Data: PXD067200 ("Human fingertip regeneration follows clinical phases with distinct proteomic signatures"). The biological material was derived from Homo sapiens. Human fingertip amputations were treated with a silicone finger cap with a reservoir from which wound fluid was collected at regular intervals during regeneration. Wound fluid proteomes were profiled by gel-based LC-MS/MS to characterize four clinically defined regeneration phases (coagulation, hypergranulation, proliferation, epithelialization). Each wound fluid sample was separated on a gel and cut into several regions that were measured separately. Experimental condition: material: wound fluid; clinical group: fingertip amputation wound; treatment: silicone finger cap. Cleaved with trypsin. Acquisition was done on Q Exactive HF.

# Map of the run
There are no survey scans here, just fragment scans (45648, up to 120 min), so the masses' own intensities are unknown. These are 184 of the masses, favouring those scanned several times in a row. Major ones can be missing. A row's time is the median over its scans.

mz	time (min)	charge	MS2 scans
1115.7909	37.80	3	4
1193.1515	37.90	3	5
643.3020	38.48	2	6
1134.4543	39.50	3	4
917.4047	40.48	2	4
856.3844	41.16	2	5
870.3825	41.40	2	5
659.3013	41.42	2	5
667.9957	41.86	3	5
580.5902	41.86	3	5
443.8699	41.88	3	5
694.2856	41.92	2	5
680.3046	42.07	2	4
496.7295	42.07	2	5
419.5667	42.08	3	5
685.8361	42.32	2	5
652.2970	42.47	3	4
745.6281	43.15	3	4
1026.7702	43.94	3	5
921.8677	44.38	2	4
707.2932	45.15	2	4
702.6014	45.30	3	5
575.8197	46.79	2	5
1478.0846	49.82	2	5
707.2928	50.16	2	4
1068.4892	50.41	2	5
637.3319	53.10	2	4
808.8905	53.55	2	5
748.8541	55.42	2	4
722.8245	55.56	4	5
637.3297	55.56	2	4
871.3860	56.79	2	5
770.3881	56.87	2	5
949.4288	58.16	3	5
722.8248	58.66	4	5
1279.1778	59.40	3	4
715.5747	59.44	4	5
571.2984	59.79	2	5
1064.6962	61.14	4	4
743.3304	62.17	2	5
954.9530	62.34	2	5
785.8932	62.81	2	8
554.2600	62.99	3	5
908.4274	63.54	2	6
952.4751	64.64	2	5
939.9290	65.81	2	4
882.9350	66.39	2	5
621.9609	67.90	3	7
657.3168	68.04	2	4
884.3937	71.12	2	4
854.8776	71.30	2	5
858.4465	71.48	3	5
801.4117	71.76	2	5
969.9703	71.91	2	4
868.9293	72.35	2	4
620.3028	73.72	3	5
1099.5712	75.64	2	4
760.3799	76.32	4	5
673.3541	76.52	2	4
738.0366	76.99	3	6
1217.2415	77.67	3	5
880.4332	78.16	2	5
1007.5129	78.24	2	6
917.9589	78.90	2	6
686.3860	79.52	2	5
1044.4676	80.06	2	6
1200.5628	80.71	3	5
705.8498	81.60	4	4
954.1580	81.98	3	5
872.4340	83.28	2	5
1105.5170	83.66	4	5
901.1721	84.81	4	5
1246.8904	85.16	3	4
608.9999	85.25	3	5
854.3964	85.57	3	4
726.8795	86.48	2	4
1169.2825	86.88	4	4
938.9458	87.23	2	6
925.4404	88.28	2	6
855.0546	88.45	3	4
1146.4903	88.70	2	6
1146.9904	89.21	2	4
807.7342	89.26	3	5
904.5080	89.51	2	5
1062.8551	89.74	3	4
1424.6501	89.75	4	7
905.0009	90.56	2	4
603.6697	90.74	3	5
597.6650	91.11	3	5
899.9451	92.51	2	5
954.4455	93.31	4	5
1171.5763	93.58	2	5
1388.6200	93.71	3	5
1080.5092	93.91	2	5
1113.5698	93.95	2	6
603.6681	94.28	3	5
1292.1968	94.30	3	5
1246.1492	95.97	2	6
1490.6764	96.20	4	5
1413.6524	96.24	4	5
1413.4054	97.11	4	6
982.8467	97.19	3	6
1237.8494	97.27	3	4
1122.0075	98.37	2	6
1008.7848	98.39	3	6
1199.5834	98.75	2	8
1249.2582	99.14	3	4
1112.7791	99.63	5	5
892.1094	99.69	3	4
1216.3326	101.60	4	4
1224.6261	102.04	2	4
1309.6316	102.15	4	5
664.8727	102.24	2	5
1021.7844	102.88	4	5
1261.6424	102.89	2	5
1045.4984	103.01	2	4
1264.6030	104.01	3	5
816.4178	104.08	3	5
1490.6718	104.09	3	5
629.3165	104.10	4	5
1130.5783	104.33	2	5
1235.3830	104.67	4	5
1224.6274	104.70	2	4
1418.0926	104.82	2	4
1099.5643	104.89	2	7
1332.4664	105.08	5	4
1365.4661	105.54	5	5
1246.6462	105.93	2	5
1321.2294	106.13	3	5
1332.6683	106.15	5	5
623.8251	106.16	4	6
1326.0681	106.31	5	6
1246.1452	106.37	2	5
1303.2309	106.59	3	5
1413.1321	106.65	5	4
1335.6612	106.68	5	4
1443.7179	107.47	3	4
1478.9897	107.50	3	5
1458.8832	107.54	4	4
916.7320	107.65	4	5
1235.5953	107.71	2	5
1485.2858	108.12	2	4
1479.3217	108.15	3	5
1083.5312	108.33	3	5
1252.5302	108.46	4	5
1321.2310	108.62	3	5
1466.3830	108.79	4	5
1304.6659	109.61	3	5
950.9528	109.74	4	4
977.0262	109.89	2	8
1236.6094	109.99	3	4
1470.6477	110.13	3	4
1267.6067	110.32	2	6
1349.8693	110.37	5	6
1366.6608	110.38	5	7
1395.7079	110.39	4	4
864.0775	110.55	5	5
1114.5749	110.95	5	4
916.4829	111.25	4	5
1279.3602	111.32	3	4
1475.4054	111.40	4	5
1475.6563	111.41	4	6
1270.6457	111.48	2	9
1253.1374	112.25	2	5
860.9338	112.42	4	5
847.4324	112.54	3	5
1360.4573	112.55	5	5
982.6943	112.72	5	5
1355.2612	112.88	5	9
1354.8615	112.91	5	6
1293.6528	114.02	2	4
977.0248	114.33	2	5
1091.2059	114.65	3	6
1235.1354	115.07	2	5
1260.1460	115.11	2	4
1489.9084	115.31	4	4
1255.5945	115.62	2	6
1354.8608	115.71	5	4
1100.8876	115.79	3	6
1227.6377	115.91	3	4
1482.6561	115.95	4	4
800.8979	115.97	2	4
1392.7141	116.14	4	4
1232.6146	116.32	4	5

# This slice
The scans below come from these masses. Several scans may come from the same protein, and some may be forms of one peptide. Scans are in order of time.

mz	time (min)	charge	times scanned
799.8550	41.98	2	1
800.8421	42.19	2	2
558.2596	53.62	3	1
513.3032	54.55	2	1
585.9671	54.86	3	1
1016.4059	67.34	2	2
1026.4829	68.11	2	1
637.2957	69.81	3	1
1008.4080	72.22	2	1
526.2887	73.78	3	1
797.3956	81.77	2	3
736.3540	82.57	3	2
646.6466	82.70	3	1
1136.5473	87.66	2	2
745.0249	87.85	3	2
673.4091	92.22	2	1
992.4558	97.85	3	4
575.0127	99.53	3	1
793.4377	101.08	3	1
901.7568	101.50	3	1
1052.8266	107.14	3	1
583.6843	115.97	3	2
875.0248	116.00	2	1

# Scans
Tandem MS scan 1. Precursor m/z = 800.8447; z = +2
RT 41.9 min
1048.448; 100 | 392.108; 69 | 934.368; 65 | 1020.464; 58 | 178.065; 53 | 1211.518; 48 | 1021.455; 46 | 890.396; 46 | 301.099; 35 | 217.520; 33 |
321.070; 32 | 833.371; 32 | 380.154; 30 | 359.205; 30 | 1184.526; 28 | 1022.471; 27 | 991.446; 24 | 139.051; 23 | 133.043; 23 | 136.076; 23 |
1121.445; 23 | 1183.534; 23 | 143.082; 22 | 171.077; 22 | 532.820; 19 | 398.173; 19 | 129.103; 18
Best match: GGSTSYGTGS(+27.99)ETESPR
Confidence in the match: 25%
Next best: GGSTSYGTGSET(+27.99)ESPR - 15%; something else - 60%
Localization is not certain.
Protein: Fibrinogen alpha chain (FGA, P02671), if the peptide is right
Interpreted peaks, taking the likeliest candidate: 136.076 [immonium Y], 359.205 [y3], 833.371 [y7], 890.396 [y8], 991.446 [y9], 1048.448 [y10], 1211.518 [y11]

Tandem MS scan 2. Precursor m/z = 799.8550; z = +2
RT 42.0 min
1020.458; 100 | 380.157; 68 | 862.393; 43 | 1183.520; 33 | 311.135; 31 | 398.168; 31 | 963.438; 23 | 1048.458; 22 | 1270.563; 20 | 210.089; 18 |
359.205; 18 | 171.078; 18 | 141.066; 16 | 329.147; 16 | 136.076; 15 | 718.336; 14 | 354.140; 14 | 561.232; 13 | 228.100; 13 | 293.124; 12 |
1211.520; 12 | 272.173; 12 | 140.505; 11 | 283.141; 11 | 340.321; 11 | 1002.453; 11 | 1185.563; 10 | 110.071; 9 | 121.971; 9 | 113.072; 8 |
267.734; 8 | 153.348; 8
Best match: (+26.02)-GGSTSYGTGSETESPR
Confidence in the match: 85%
Next best: something else - 15%
Protein: Fibrinogen alpha chain (FGA, P02671)
Interpreted peaks: 113.072 [a2], 136.076 [immonium Y], 141.066 [b2], 210.089 [b3-H2O], 228.100 [b3], 272.173 [y2], 311.135 [b4-H2O], 329.147 [b4], 359.205 [y3], 398.168 [b5-H2O], 561.232 [b6-H2O], 718.336 [y6], 862.393 [y8], 963.438 [y9], 1002.453 [y10-H2O], 1020.458 [y10], 1183.520 [y11], 1270.563 [y12]

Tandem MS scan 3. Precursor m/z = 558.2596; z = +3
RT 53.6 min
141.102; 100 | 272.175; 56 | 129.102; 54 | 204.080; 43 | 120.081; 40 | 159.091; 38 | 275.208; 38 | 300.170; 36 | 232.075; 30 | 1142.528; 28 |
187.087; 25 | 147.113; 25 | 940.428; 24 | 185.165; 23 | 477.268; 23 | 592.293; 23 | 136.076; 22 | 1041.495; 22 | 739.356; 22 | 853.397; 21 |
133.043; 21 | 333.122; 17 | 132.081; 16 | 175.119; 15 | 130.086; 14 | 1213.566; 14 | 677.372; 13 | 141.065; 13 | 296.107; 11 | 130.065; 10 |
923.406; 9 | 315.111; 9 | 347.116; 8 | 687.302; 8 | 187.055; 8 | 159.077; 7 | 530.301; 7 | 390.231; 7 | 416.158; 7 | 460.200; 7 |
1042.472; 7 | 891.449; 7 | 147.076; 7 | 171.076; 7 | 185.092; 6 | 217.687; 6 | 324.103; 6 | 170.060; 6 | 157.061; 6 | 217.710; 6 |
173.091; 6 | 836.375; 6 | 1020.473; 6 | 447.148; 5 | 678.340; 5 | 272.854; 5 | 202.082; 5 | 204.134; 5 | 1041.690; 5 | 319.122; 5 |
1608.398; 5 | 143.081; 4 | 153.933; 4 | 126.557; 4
Best match: LWC(+57.02)ATTSNFDSDKK
Confidence in the match: 99%
Protein: Matrix metalloproteinase-9 (MMP9, P14780)
Interpreted peaks: 120.081 [immonium F], 129.102 [y1-H2O], 130.086 [y1-NH3], 133.043 [immonium C(cam)], 147.113 [y1], 159.091 [immonium W], 173.091 [internal-AT], 202.082 [internal-SN], 204.080 [internal-C(+57.02)A-CO], 232.075 [internal-C(+57.02)A], 272.175 [a2], 275.208 [y2], 300.170 [b2], 315.111 [internal-C(+57.02)AT-H2O], 319.122 [internal-WC(+57.02)-CO], 333.122 [internal-C(+57.02)AT], 347.116 [internal-WC(+57.02)], 390.231 [y3], 460.200 [b3], 477.268 [y4], 592.293 [y5], 687.302 [y12^2], 739.356 [y6], 836.375 [y7-NH3], 853.397 [y7], 923.406 [y8-NH3], 940.428 [y8], 1041.495 [y9], 1142.528 [y10], 1213.566 [y11]

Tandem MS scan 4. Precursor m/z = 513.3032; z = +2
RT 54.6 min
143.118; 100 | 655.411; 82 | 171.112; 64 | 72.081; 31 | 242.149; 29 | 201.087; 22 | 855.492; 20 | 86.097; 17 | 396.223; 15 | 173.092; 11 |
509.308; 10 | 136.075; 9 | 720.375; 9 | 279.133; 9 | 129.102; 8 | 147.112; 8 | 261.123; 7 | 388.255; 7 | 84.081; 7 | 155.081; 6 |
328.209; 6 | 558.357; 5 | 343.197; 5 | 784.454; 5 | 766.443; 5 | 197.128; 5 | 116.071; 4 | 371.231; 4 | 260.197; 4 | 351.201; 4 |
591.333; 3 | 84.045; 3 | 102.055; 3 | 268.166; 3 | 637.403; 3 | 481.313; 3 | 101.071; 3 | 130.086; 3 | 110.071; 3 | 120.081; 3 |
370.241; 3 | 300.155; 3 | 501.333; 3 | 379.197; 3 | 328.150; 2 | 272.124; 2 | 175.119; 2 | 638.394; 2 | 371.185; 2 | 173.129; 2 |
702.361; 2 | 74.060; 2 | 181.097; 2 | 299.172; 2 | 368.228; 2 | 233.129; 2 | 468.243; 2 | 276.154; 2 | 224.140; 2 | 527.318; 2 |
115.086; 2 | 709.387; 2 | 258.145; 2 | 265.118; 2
Best match: AVAEPGIQLK
Confidence in the match: 99%
Protein: Cartilage oligomeric matrix protein (COMP, P49747) (or a close relative)
Interpreted peaks: 72.081 [immonium V], 84.045 [immonium E-H2O], 84.081 [immonium K-NH3], 86.097 [immonium L/I], 101.071 [immonium Q], 102.055 [immonium E], 129.102 [y1-H2O], 130.086 [y1-NH3], 143.118 [a2], 147.112 [y1], 155.081 [internal-PG], 171.112 [b2], 173.092 [internal-AE-CO], 201.087 [internal-AE], 224.140 [b3-H2O], 242.149 [b3], 260.197 [y2], 268.166 [internal-PGI], 299.172 [internal-GIQ], 300.155 [internal-VAE], 328.209 [y6^2], 370.241 [y3-H2O], 371.231 [y3-NH3], 388.255 [y3], 396.223 [internal-PGIQ], 468.243 [b5], 501.333 [y4], 509.308 [internal-PGIQL], 558.357 [y5], 655.411 [y6], 766.443 [y7-H2O], 784.454 [y7], 855.492 [y8]

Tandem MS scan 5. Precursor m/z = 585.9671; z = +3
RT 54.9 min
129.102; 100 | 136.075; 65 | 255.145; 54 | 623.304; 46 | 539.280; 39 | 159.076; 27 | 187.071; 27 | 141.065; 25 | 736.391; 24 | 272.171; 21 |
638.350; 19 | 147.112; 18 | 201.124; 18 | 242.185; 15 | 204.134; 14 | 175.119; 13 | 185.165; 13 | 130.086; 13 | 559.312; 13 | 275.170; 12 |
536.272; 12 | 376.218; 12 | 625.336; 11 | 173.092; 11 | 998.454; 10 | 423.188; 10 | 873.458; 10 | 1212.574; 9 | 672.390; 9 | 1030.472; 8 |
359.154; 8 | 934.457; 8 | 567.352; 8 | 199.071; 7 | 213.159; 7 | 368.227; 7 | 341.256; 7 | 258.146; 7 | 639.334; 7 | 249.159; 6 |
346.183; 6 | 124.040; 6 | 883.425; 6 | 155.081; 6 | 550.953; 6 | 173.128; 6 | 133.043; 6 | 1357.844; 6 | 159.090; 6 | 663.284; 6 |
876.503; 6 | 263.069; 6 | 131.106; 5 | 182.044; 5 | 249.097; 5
Best match: IKVTTSQDM(+15.99)LSIM(+15.99)EK
Confidence in the match: 99%
Protein: Plasma protease C1 inhibitor (SERPING1, P05155)
Interpreted peaks: 129.102 [y1-H2O], 130.086 [y1-NH3], 147.112 [y1], 242.185 [b2], 258.146 [y2-H2O], 341.256 [b3], 423.188 [y3], 536.272 [y4], 623.304 [y5], 672.390 [y6-CH4SO], 736.391 [y6], 873.458 [b8], 883.425 [y7], 934.457 [y8-CH4SO], 998.454 [y8]

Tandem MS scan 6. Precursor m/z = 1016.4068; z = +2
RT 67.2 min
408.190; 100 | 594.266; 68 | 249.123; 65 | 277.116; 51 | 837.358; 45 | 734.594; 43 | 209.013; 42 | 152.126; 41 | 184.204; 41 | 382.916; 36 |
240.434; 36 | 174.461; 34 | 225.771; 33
Best match: FEGNC(+57.02)AEQDGSGWWM(+15.99)NK
Confidence in the match: 90%
Protein: Fibrinogen gamma chain (FGG, P02679)
Interpreted peaks: 249.123 [a2], 277.116 [b2], 408.190 [y3], 594.266 [y4], 837.358 [y6]

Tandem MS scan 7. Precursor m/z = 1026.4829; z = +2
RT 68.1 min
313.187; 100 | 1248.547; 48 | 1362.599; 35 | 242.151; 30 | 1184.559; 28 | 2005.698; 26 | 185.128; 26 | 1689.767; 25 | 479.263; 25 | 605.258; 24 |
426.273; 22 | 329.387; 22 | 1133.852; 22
Best match: AIQLTYNPDESSKPNM(+15.99)ID
Confidence in the match: 85%
Next best: something else - 15%
Protein: Fibrinogen gamma chain (FGG, P02679)
Interpreted peaks: 185.128 [b2], 242.151 [internal-IQ], 313.187 [b3], 426.273 [b4], 605.258 [y5], 1248.547 [y11], 1362.599 [y12]

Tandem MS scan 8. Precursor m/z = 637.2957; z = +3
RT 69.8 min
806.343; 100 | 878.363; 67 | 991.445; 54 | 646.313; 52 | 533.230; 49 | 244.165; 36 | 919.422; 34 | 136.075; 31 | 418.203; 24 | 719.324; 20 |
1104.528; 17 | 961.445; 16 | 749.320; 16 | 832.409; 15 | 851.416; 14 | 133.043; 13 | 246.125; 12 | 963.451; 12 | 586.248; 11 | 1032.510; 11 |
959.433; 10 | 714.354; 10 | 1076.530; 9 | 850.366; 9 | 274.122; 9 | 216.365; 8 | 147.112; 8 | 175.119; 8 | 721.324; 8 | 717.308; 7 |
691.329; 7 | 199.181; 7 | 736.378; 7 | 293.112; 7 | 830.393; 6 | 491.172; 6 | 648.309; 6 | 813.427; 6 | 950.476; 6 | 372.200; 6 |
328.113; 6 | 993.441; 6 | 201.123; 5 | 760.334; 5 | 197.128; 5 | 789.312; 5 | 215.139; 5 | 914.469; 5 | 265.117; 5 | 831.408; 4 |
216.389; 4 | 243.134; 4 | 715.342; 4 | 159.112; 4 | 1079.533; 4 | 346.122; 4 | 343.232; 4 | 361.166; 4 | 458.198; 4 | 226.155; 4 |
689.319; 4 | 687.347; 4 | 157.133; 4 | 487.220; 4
Best match: SAC(+57.02)IYNPIIYC(+57.02)FM(+15.99)NK
Confidence in the match: 35%
Next best: something else - 65%
Protein: Short-wave-sensitive opsin 1 (OPN1SW, P03999), if the peptide is right
Interpreted peaks: 133.043 [immonium C(cam)], 136.075 [immonium Y], 147.112 [y1], 789.312 [b7-NH3], 806.343 [b7], 878.363 [y6], 919.422 [b8], 991.445 [y7], 1032.510 [b9], 1104.528 [y8]

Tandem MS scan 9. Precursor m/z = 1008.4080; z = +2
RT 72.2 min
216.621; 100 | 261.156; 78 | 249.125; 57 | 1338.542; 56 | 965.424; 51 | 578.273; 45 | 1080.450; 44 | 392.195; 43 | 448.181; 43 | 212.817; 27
Best match: FEGNC(+57.02)AEQDGSGWWMNK
Confidence in the match: 90%
Protein: Fibrinogen gamma chain (FGG, P02679)
Interpreted peaks: 249.125 [a2], 261.156 [y2], 392.195 [y3], 448.181 [b4], 578.273 [y4], 965.424 [y8], 1080.450 [y9]

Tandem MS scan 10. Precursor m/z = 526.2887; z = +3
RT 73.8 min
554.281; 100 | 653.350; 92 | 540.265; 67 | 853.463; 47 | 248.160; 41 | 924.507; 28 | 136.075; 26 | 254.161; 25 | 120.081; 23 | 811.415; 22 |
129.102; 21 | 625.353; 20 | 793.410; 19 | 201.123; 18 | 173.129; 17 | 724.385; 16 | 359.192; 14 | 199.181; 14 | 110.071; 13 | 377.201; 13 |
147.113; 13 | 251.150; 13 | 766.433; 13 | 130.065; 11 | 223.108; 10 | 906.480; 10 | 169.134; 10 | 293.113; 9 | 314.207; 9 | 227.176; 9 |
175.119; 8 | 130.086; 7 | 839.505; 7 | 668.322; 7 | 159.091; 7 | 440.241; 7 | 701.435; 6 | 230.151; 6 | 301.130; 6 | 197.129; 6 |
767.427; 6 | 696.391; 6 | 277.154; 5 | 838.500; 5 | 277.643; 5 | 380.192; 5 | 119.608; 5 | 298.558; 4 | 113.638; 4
Best match: RPWNVASLIYETK
Confidence in the match: 99%
Protein: Complement component C9 (C9, P02748)
Interpreted peaks: 129.102 [y1-H2O], 130.086 [y1-NH3], 136.075 [immonium Y], 147.113 [y1], 159.091 [immonium W], 173.129 [internal-SL-CO], 199.181 [internal-LI-CO], 201.123 [internal-SL], 227.176 [internal-LI], 230.151 [y2-H2O], 248.160 [y2], 254.161 [b2], 277.154 [internal-IY], 277.643 [b4^2], 293.113 [internal-YE], 301.130 [internal-WN], 314.207 [internal-SLI], 359.192 [y3-H2O], 377.201 [y3], 440.241 [b3], 540.265 [y4], 554.281 [b4], 625.353 [a5], 653.350 [b5], 696.391 [a6], 724.385 [b6], 766.433 [y6], 793.410 [b7-H2O], 811.415 [b7], 853.463 [y7], 906.480 [b8-H2O], 924.507 [b8]

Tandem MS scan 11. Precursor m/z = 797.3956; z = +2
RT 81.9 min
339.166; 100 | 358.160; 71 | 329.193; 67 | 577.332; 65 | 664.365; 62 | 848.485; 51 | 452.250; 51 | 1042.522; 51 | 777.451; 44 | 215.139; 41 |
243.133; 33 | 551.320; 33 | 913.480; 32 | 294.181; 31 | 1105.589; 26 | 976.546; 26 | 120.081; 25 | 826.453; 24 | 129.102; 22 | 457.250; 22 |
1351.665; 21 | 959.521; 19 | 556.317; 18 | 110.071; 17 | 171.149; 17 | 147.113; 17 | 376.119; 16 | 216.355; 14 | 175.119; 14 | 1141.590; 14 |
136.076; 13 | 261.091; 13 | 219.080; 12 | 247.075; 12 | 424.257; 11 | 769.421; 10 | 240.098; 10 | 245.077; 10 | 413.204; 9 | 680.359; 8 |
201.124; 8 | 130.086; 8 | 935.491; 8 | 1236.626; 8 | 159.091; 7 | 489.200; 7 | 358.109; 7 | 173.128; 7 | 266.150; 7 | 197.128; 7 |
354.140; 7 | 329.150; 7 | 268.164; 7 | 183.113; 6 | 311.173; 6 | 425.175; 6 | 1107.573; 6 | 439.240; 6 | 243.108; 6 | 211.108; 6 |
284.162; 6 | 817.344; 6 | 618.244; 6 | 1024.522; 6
Best match: LEDMEQALSPSVFK
Confidence in the match: 99%
Protein: Plasma protease C1 inhibitor (SERPING1, P05155)
Interpreted peaks: 120.081 [immonium F], 129.102 [y1-H2O], 130.086 [y1-NH3], 147.113 [y1], 173.128 [internal-LS-CO], 183.113 [internal-LS-H2O], 201.124 [internal-LS], 215.139 [a2], 219.080 [internal-DM-CO], 243.133 [b2], 245.077 [internal-ED], 247.075 [internal-DM], 261.091 [internal-ME], 266.150 [internal-PSV-H2O], 284.162 [internal-PSV], 294.181 [y2], 358.109 [internal-EDM-H2O], 358.160 [b3], 376.119 [internal-EDM], 489.200 [b4], 577.332 [y5], 618.244 [b5], 664.365 [y6], 777.451 [y7], 817.344 [b7], 848.485 [y8], 959.521 [y9-NH3], 976.546 [y9], 1105.589 [y10], 1236.626 [y11], 1351.665 [y12]

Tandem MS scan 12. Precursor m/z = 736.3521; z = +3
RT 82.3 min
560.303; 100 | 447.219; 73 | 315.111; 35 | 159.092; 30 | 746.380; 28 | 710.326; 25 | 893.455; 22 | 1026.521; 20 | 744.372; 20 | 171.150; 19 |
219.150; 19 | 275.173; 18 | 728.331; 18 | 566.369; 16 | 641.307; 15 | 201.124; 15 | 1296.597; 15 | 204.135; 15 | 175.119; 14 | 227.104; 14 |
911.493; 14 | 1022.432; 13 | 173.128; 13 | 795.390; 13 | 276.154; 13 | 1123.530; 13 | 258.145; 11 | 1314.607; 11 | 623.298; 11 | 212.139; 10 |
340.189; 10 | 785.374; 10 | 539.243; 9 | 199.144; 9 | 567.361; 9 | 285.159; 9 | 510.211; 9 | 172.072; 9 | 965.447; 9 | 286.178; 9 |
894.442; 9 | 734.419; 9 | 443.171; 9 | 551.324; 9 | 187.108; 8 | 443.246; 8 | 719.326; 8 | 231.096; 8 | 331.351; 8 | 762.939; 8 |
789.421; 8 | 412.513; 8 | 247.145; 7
Best match: EGFGHLSPTGTTEFWLGNEK
Confidence in the match: 90%
Protein: Fibrinogen gamma chain (FGG, P02679)
Interpreted peaks: 159.092 [immonium W], 172.072 [internal-GN], 173.128 [internal-LS-CO], 201.124 [internal-LS], 231.096 [internal-TE], 258.145 [y2-H2O], 276.154 [y2], 447.219 [y4], 510.211 [b5-H2O], 560.303 [y5], 623.298 [b6-H2O], 641.307 [b6], 710.326 [b7-H2O], 728.331 [b7], 746.380 [y6], 893.455 [y7], 965.447 [b10-H2O], 1123.530 [y9], 1296.597 [b13-H2O], 1314.607 [b13]

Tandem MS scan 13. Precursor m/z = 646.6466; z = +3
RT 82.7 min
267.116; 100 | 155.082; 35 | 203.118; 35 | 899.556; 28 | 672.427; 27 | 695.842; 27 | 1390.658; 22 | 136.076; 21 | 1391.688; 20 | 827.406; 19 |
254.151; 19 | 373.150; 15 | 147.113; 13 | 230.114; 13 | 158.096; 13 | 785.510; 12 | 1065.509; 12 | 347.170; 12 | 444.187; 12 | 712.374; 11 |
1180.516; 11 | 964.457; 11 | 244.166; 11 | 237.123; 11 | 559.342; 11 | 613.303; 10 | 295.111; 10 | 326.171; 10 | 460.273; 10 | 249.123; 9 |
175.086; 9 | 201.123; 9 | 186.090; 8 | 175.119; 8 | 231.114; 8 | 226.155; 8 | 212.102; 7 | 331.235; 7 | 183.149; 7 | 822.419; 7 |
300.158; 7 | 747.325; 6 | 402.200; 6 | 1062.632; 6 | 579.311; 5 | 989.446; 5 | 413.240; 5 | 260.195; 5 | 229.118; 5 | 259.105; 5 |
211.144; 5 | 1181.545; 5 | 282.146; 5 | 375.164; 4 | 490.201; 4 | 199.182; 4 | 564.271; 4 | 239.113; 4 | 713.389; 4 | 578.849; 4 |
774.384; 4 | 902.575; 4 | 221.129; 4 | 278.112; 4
Best match: M(+15.99)FPGVPLDTHDVFQYR
Confidence in the match: 99%
Protein: Matrix metalloproteinase-9 (MMP9, P14780)
Interpreted peaks: 136.076 [immonium Y], 175.119 [y1], 231.114 [b2-CH4SO], 254.151 [internal-PGV], 267.116 [a2], 295.111 [b2], 326.171 [internal-PLD], 579.311 [internal-PGVPLD], 613.303 [y4], 695.842 [y11^2], 712.374 [y5], 822.419 [y14^2], 827.406 [y6], 964.457 [y7], 1065.509 [y8], 1180.516 [y9], 1390.658 [y11]

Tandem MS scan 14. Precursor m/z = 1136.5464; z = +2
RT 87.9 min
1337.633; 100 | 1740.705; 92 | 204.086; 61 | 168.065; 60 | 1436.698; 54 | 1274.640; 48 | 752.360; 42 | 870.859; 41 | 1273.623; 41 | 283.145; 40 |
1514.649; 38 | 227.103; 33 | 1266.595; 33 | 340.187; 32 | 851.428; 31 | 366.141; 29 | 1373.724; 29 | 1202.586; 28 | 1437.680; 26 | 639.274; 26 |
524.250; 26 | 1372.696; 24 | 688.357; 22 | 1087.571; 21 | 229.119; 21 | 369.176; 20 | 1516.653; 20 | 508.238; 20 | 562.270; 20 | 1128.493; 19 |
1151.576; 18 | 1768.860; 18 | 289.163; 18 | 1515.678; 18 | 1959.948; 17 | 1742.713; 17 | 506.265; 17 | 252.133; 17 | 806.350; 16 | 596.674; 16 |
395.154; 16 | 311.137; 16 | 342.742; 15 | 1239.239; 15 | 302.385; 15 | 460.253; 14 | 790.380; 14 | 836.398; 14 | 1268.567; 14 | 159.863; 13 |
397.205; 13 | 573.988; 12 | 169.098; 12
Best match: FYEGPELVADSNVVLDTTM(+15.99)R
Confidence in the match: 90%
Protein: Cartilage oligomeric matrix protein (COMP, P49747)
Interpreted peaks: 283.145 [a2], 311.137 [b2], 340.187 [internal-PEL], 397.205 [internal-GPEL], 460.253 [y4-CH4SO], 524.250 [y4], 639.274 [y5], 688.357 [y6-CH4SO], 752.360 [y6], 851.428 [y7], 1087.571 [y10-CH4SO], 1151.576 [y10], 1266.595 [y11], 1337.633 [y12], 1372.696 [y13-CH4SO], 1436.698 [y13]

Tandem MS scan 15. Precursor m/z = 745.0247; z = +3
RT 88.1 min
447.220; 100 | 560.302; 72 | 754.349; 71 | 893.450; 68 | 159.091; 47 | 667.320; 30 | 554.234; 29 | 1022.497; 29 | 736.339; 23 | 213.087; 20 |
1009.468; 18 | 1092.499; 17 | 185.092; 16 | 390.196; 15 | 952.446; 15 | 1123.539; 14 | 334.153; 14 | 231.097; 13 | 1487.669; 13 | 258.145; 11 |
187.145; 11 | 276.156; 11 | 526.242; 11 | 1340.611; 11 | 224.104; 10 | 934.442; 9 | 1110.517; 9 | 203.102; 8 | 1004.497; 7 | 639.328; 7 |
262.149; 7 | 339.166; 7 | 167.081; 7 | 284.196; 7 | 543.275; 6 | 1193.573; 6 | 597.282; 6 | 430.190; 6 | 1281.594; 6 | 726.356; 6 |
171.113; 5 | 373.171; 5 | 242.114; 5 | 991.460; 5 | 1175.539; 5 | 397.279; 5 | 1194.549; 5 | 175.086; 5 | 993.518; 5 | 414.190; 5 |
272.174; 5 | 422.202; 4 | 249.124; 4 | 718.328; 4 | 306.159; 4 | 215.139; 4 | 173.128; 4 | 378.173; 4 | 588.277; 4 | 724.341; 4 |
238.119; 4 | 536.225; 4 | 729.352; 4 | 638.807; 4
Against scan 12, this peptide measures about 26.02 Da heavier. Recurring here: scan 12's y2, y4, y5, y7 and y9. Shifted by that mass: scan 12's b6 to 667.320, b7 to 754.349, b13 to 1340.611.
Best match: (+26.02)-EGFGHLSPTGTTEFWLGNEK
Confidence in the match: 85%
Next best: something else - 15%
Protein: Fibrinogen gamma chain (FGG, P02679)
Interpreted peaks: 159.091 [immonium W], 171.113 [internal-LG], 185.092 [a2], 203.102 [internal-TT], 213.087 [b2], 231.097 [internal-TE], 258.145 [y2-H2O], 276.156 [y2], 306.159 [internal-FW-CO], 334.153 [internal-FW], 373.171 [y3-NH3], 390.196 [y3], 430.190 [y4-NH3], 447.220 [y4], 526.242 [a5], 536.225 [b5-H2O], 543.275 [y5-NH3], 554.234 [b5], 560.302 [y5], 597.282 [b12-H2O^2], 639.328 [a6], 667.320 [b6], 726.356 [a7], 729.352 [y6-NH3], 736.339 [b7-H2O], 754.349 [b7], 893.450 [y7], 934.442 [b9-H2O], 952.446 [b9], 991.460 [b10-H2O], 1004.497 [y8-H2O], 1009.468 [b10], 1022.497 [y8], 1092.499 [b11-H2O], 1110.517 [b11], 1123.539 [y9], 1193.573 [b12-H2O], 1281.594 [y11], 1340.611 [b13], 1487.669 [b14]

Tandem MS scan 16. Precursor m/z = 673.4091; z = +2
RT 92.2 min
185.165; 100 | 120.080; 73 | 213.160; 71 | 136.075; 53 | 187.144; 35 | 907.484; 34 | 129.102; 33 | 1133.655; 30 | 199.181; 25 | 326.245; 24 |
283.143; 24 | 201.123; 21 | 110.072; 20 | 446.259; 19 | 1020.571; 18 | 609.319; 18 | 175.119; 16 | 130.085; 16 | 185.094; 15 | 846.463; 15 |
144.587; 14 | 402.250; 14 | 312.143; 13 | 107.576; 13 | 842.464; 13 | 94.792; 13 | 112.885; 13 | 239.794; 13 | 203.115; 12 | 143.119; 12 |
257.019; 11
Best match: LVLLNAIYLS(+27.99)AK
Confidence in the match: 40%
Next best: something else - 60%
Protein: Plasma protease C1 inhibitor (SERPING1, P05155), if the peptide is right
Interpreted peaks: 129.102 [y1-H2O], 130.085 [y1-NH3], 136.075 [immonium Y], 185.165 [a2], 201.123 [y2-NH3], 213.160 [b2], 326.245 [b3], 446.259 [y4], 609.319 [y5], 907.484 [y8], 1020.571 [y9], 1133.655 [y10]

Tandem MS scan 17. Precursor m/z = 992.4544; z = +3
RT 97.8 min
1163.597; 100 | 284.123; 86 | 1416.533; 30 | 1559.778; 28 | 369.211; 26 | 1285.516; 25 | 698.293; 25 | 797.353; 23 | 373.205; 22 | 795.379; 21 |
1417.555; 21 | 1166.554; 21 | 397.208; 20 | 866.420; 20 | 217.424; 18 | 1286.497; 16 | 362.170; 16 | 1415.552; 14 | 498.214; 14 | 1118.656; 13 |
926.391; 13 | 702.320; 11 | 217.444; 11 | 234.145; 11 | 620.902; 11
Best match: unidentified

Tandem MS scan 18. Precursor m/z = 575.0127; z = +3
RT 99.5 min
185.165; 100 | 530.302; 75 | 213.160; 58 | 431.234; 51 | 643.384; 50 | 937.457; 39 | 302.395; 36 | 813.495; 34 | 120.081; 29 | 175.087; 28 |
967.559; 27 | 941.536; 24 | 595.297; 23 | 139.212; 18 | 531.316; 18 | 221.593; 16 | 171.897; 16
Best match: VLSALQAVQGLLVAQGR
Confidence in the match: 90%
Protein: Angiotensinogen (AGT, P01019)
Interpreted peaks: 185.165 [a2], 213.160 [b2], 431.234 [y4], 530.302 [y5], 643.384 [y6], 813.495 [y8], 941.536 [y9], 967.559 [b10]

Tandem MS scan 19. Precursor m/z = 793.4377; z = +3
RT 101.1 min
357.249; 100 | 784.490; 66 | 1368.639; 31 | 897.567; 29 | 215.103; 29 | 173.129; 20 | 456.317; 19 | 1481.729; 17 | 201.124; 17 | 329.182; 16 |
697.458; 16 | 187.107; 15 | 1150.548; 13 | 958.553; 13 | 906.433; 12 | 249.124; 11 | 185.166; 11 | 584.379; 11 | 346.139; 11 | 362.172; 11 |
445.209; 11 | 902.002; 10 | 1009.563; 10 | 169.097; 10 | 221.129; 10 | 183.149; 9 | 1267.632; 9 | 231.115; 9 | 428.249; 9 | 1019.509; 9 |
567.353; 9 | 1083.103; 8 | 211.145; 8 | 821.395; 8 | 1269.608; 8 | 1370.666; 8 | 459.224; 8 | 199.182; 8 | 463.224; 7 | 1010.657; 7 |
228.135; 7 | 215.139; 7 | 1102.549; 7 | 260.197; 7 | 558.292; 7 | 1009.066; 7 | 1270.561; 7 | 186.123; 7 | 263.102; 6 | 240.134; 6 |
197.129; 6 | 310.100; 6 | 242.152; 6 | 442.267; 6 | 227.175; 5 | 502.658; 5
Best match: VDFTLSSERDFALLSLQVPLK
Confidence in the match: 99%
Protein: Complement C4-B (C4B, P0C0L5) (or a close relative)
Interpreted peaks: 173.129 [internal-LS-CO], 183.149 [internal-PL-CO], 187.107 [a2], 197.129 [internal-VP], 199.182 [internal-LL-CO], 201.124 [internal-LS], 211.145 [internal-PL], 215.103 [b2], 215.139 [internal-TL], 221.129 [internal-FT-CO], 227.175 [internal-LL], 228.135 [internal-QV], 231.115 [internal-FT-H2O], 242.152 [internal-LQ], 249.124 [internal-FT], 260.197 [y2], 263.102 [internal-DF], 329.182 [internal-SLQ], 357.249 [y3], 362.172 [b3], 428.249 [internal-SLQV], 442.267 [internal-LSLQ], 445.209 [b4-H2O], 456.317 [y4], 463.224 [b4], 558.292 [b5-H2O], 567.353 [y5-NH3], 584.379 [y5], 697.458 [y6], 784.490 [y7], 897.567 [y8], 902.002 [y16^2], 958.553 [y17^2], 1009.066 [y18^2], 1009.563 [y18^2 isotope], 1010.657 [y9], 1150.548 [b10], 1368.639 [b12], 1481.729 [b13]

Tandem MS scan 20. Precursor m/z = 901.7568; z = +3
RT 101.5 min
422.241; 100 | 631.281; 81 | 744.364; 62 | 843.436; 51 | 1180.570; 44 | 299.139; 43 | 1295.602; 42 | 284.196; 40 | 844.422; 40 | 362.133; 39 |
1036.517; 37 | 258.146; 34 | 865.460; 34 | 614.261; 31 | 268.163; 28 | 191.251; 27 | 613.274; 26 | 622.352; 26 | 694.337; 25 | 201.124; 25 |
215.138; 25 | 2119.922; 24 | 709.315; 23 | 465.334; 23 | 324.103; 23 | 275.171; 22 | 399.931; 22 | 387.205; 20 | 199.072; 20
Best match: not identified

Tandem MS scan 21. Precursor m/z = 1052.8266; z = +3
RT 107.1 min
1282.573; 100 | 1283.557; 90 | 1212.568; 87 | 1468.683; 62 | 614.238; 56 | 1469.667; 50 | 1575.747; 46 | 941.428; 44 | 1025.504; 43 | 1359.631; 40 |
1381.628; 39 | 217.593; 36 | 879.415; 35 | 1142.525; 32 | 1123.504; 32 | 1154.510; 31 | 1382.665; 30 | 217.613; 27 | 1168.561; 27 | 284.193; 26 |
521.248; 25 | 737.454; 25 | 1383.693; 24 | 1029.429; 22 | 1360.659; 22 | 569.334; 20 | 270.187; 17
Best match: C(+39.99)LGYHLDVSLAFSEISVGAEFNKDDC(+57.02)VK
Confidence in the match: 35%
Next best: something else - 65%
Protein: Complement component C9 (C9, P02748), if the peptide is right
Interpreted peaks: 521.248 [y4], 614.238 [b5], 879.415 [b16-H2O^2], 941.428 [b8], 1123.504 [b10-H2O], 1154.510 [y9], 1212.568 [b11], 1282.573 [y11], 1359.631 [b12], 1381.628 [y12], 1468.683 [y13]

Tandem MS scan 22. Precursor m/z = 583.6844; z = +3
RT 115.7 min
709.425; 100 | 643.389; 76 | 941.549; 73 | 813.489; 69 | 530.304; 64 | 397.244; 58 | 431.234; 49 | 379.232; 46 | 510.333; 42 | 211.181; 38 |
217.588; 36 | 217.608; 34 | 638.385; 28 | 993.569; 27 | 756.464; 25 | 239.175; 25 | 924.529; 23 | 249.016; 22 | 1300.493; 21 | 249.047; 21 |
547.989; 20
Relative to scan 18, this peptide measures about 26.02 Da heavier. Recurring here: that scan's y4, y5, y6, y8 and y9. Moved by the same mass: scan 18's b2 to 239.175, b10 to 993.569.
Best match: (+26.02)-VLSALQAVQGLLVAQGR
Confidence in the match: 90%
Protein: Angiotensinogen (AGT, P01019)
Interpreted peaks: 211.181 [a2], 239.175 [b2], 379.232 [b4-H2O], 397.244 [b4], 431.234 [y4], 510.333 [b5], 530.304 [y5], 638.385 [b6], 643.389 [y6], 709.425 [b7], 756.464 [y7], 813.489 [y8], 924.529 [y9-NH3], 941.549 [y9], 993.569 [b10]

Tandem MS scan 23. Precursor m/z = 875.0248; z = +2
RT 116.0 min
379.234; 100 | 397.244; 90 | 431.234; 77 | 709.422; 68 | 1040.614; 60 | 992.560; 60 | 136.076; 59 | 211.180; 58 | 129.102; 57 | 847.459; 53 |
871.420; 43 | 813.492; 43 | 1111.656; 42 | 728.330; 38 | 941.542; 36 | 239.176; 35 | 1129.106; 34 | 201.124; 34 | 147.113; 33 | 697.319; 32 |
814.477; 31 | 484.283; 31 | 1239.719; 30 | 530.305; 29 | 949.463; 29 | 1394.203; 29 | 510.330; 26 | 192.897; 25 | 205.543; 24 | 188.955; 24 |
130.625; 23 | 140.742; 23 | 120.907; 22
Same neutral mass as scan 22, in a different charge state and at about the same time. Recurring here: scan 22's b2, b4, b5, b7, y4, y5, y8 and y9.
Best match: (+26.02)-VLSALQAVQGLLVAQGR
Confidence in the match: 85%
Next best: something else - 15%
Protein: Angiotensinogen (AGT, P01019)
Interpreted peaks: 201.124 [internal-LS], 211.180 [a2], 239.176 [b2], 379.234 [b4-H2O], 397.244 [b4], 431.234 [y4], 510.330 [b5], 530.305 [y5], 709.422 [b7], 813.492 [y8], 941.542 [y9], 1040.614 [y10], 1111.656 [y11], 1239.719 [y12]

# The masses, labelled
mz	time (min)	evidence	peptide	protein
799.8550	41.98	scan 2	(+26.02)-GGSTSYGTGSETESPR	FGA
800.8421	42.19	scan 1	GGSTSYGTGS(+27.99)ETESPR (only a guess)	FGA, if the peptide is right
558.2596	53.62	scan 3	LWC(+57.02)ATTSNFDSDKK	MMP9
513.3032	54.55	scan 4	AVAEPGIQLK	COMP (or a close relative)
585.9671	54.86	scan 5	IKVTTSQDM(+15.99)LSIM(+15.99)EK	SERPING1
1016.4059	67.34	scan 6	FEGNC(+57.02)AEQDGSGWWM(+15.99)NK	FGG
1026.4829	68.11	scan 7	AIQLTYNPDESSKPNM(+15.99)ID	FGG
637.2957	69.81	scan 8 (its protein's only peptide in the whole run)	SAC(+57.02)IYNPIIYC(+57.02)FM(+15.99)NK (only a guess)	OPN1SW, if the peptide is right (rests on one peptide)
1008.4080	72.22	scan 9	FEGNC(+57.02)AEQDGSGWWMNK	FGG
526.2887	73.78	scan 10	RPWNVASLIYETK	C9
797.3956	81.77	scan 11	LEDMEQALSPSVFK	SERPING1
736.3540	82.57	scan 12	EGFGHLSPTGTTEFWLGNEK	FGG
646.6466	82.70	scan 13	M(+15.99)FPGVPLDTHDVFQYR	MMP9
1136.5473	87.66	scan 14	FYEGPELVADSNVVLDTTM(+15.99)R	COMP
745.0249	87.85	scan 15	(+26.02)-EGFGHLSPTGTTEFWLGNEK	FGG
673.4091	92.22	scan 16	LVLLNAIYLS(+27.99)AK (only a guess)	SERPING1, if the peptide is right
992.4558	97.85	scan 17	unlabelled	-
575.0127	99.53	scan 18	VLSALQAVQGLLVAQGR	AGT
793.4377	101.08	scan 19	VDFTLSSERDFALLSLQVPLK	C4B (or a close relative)
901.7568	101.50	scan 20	unlabelled	-
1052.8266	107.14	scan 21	C(+39.99)LGYHLDVSLAFSEISVGAEFNKDDC(+57.02)VK (only a guess)	C9, if the peptide is right
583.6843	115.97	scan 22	(+26.02)-VLSALQAVQGLLVAQGR	AGT
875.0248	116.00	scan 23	(+26.02)-VLSALQAVQGLLVAQGR	AGT

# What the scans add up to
- Scans 3 and 13: 2 peptides of Matrix metalloproteinase-9 (MMP9, P14780). These scans cover residues 371-384 and 653-668 of its 707 residues.
- Scans 4 and 14: 2 peptides of Cartilage oligomeric matrix protein (COMP, P49747). These scans cover residues 629-638 and 699-718 of its 757 residues. 1 of the peptides could also come from a close relative.
- Scans 5 and 11: 2 peptides of Plasma protease C1 inhibitor (SERPING1, P05155). These scans cover residues 367-380 and 401-415 of its 500 residues. Scan 16 may belong here too.
- Scans 6, 7, 9, 12 and 15: 3 peptides of Fibrinogen gamma chain (FGG, P02679). These scans cover residues 89-106, 239-258 and 348-364 of its 453 residues.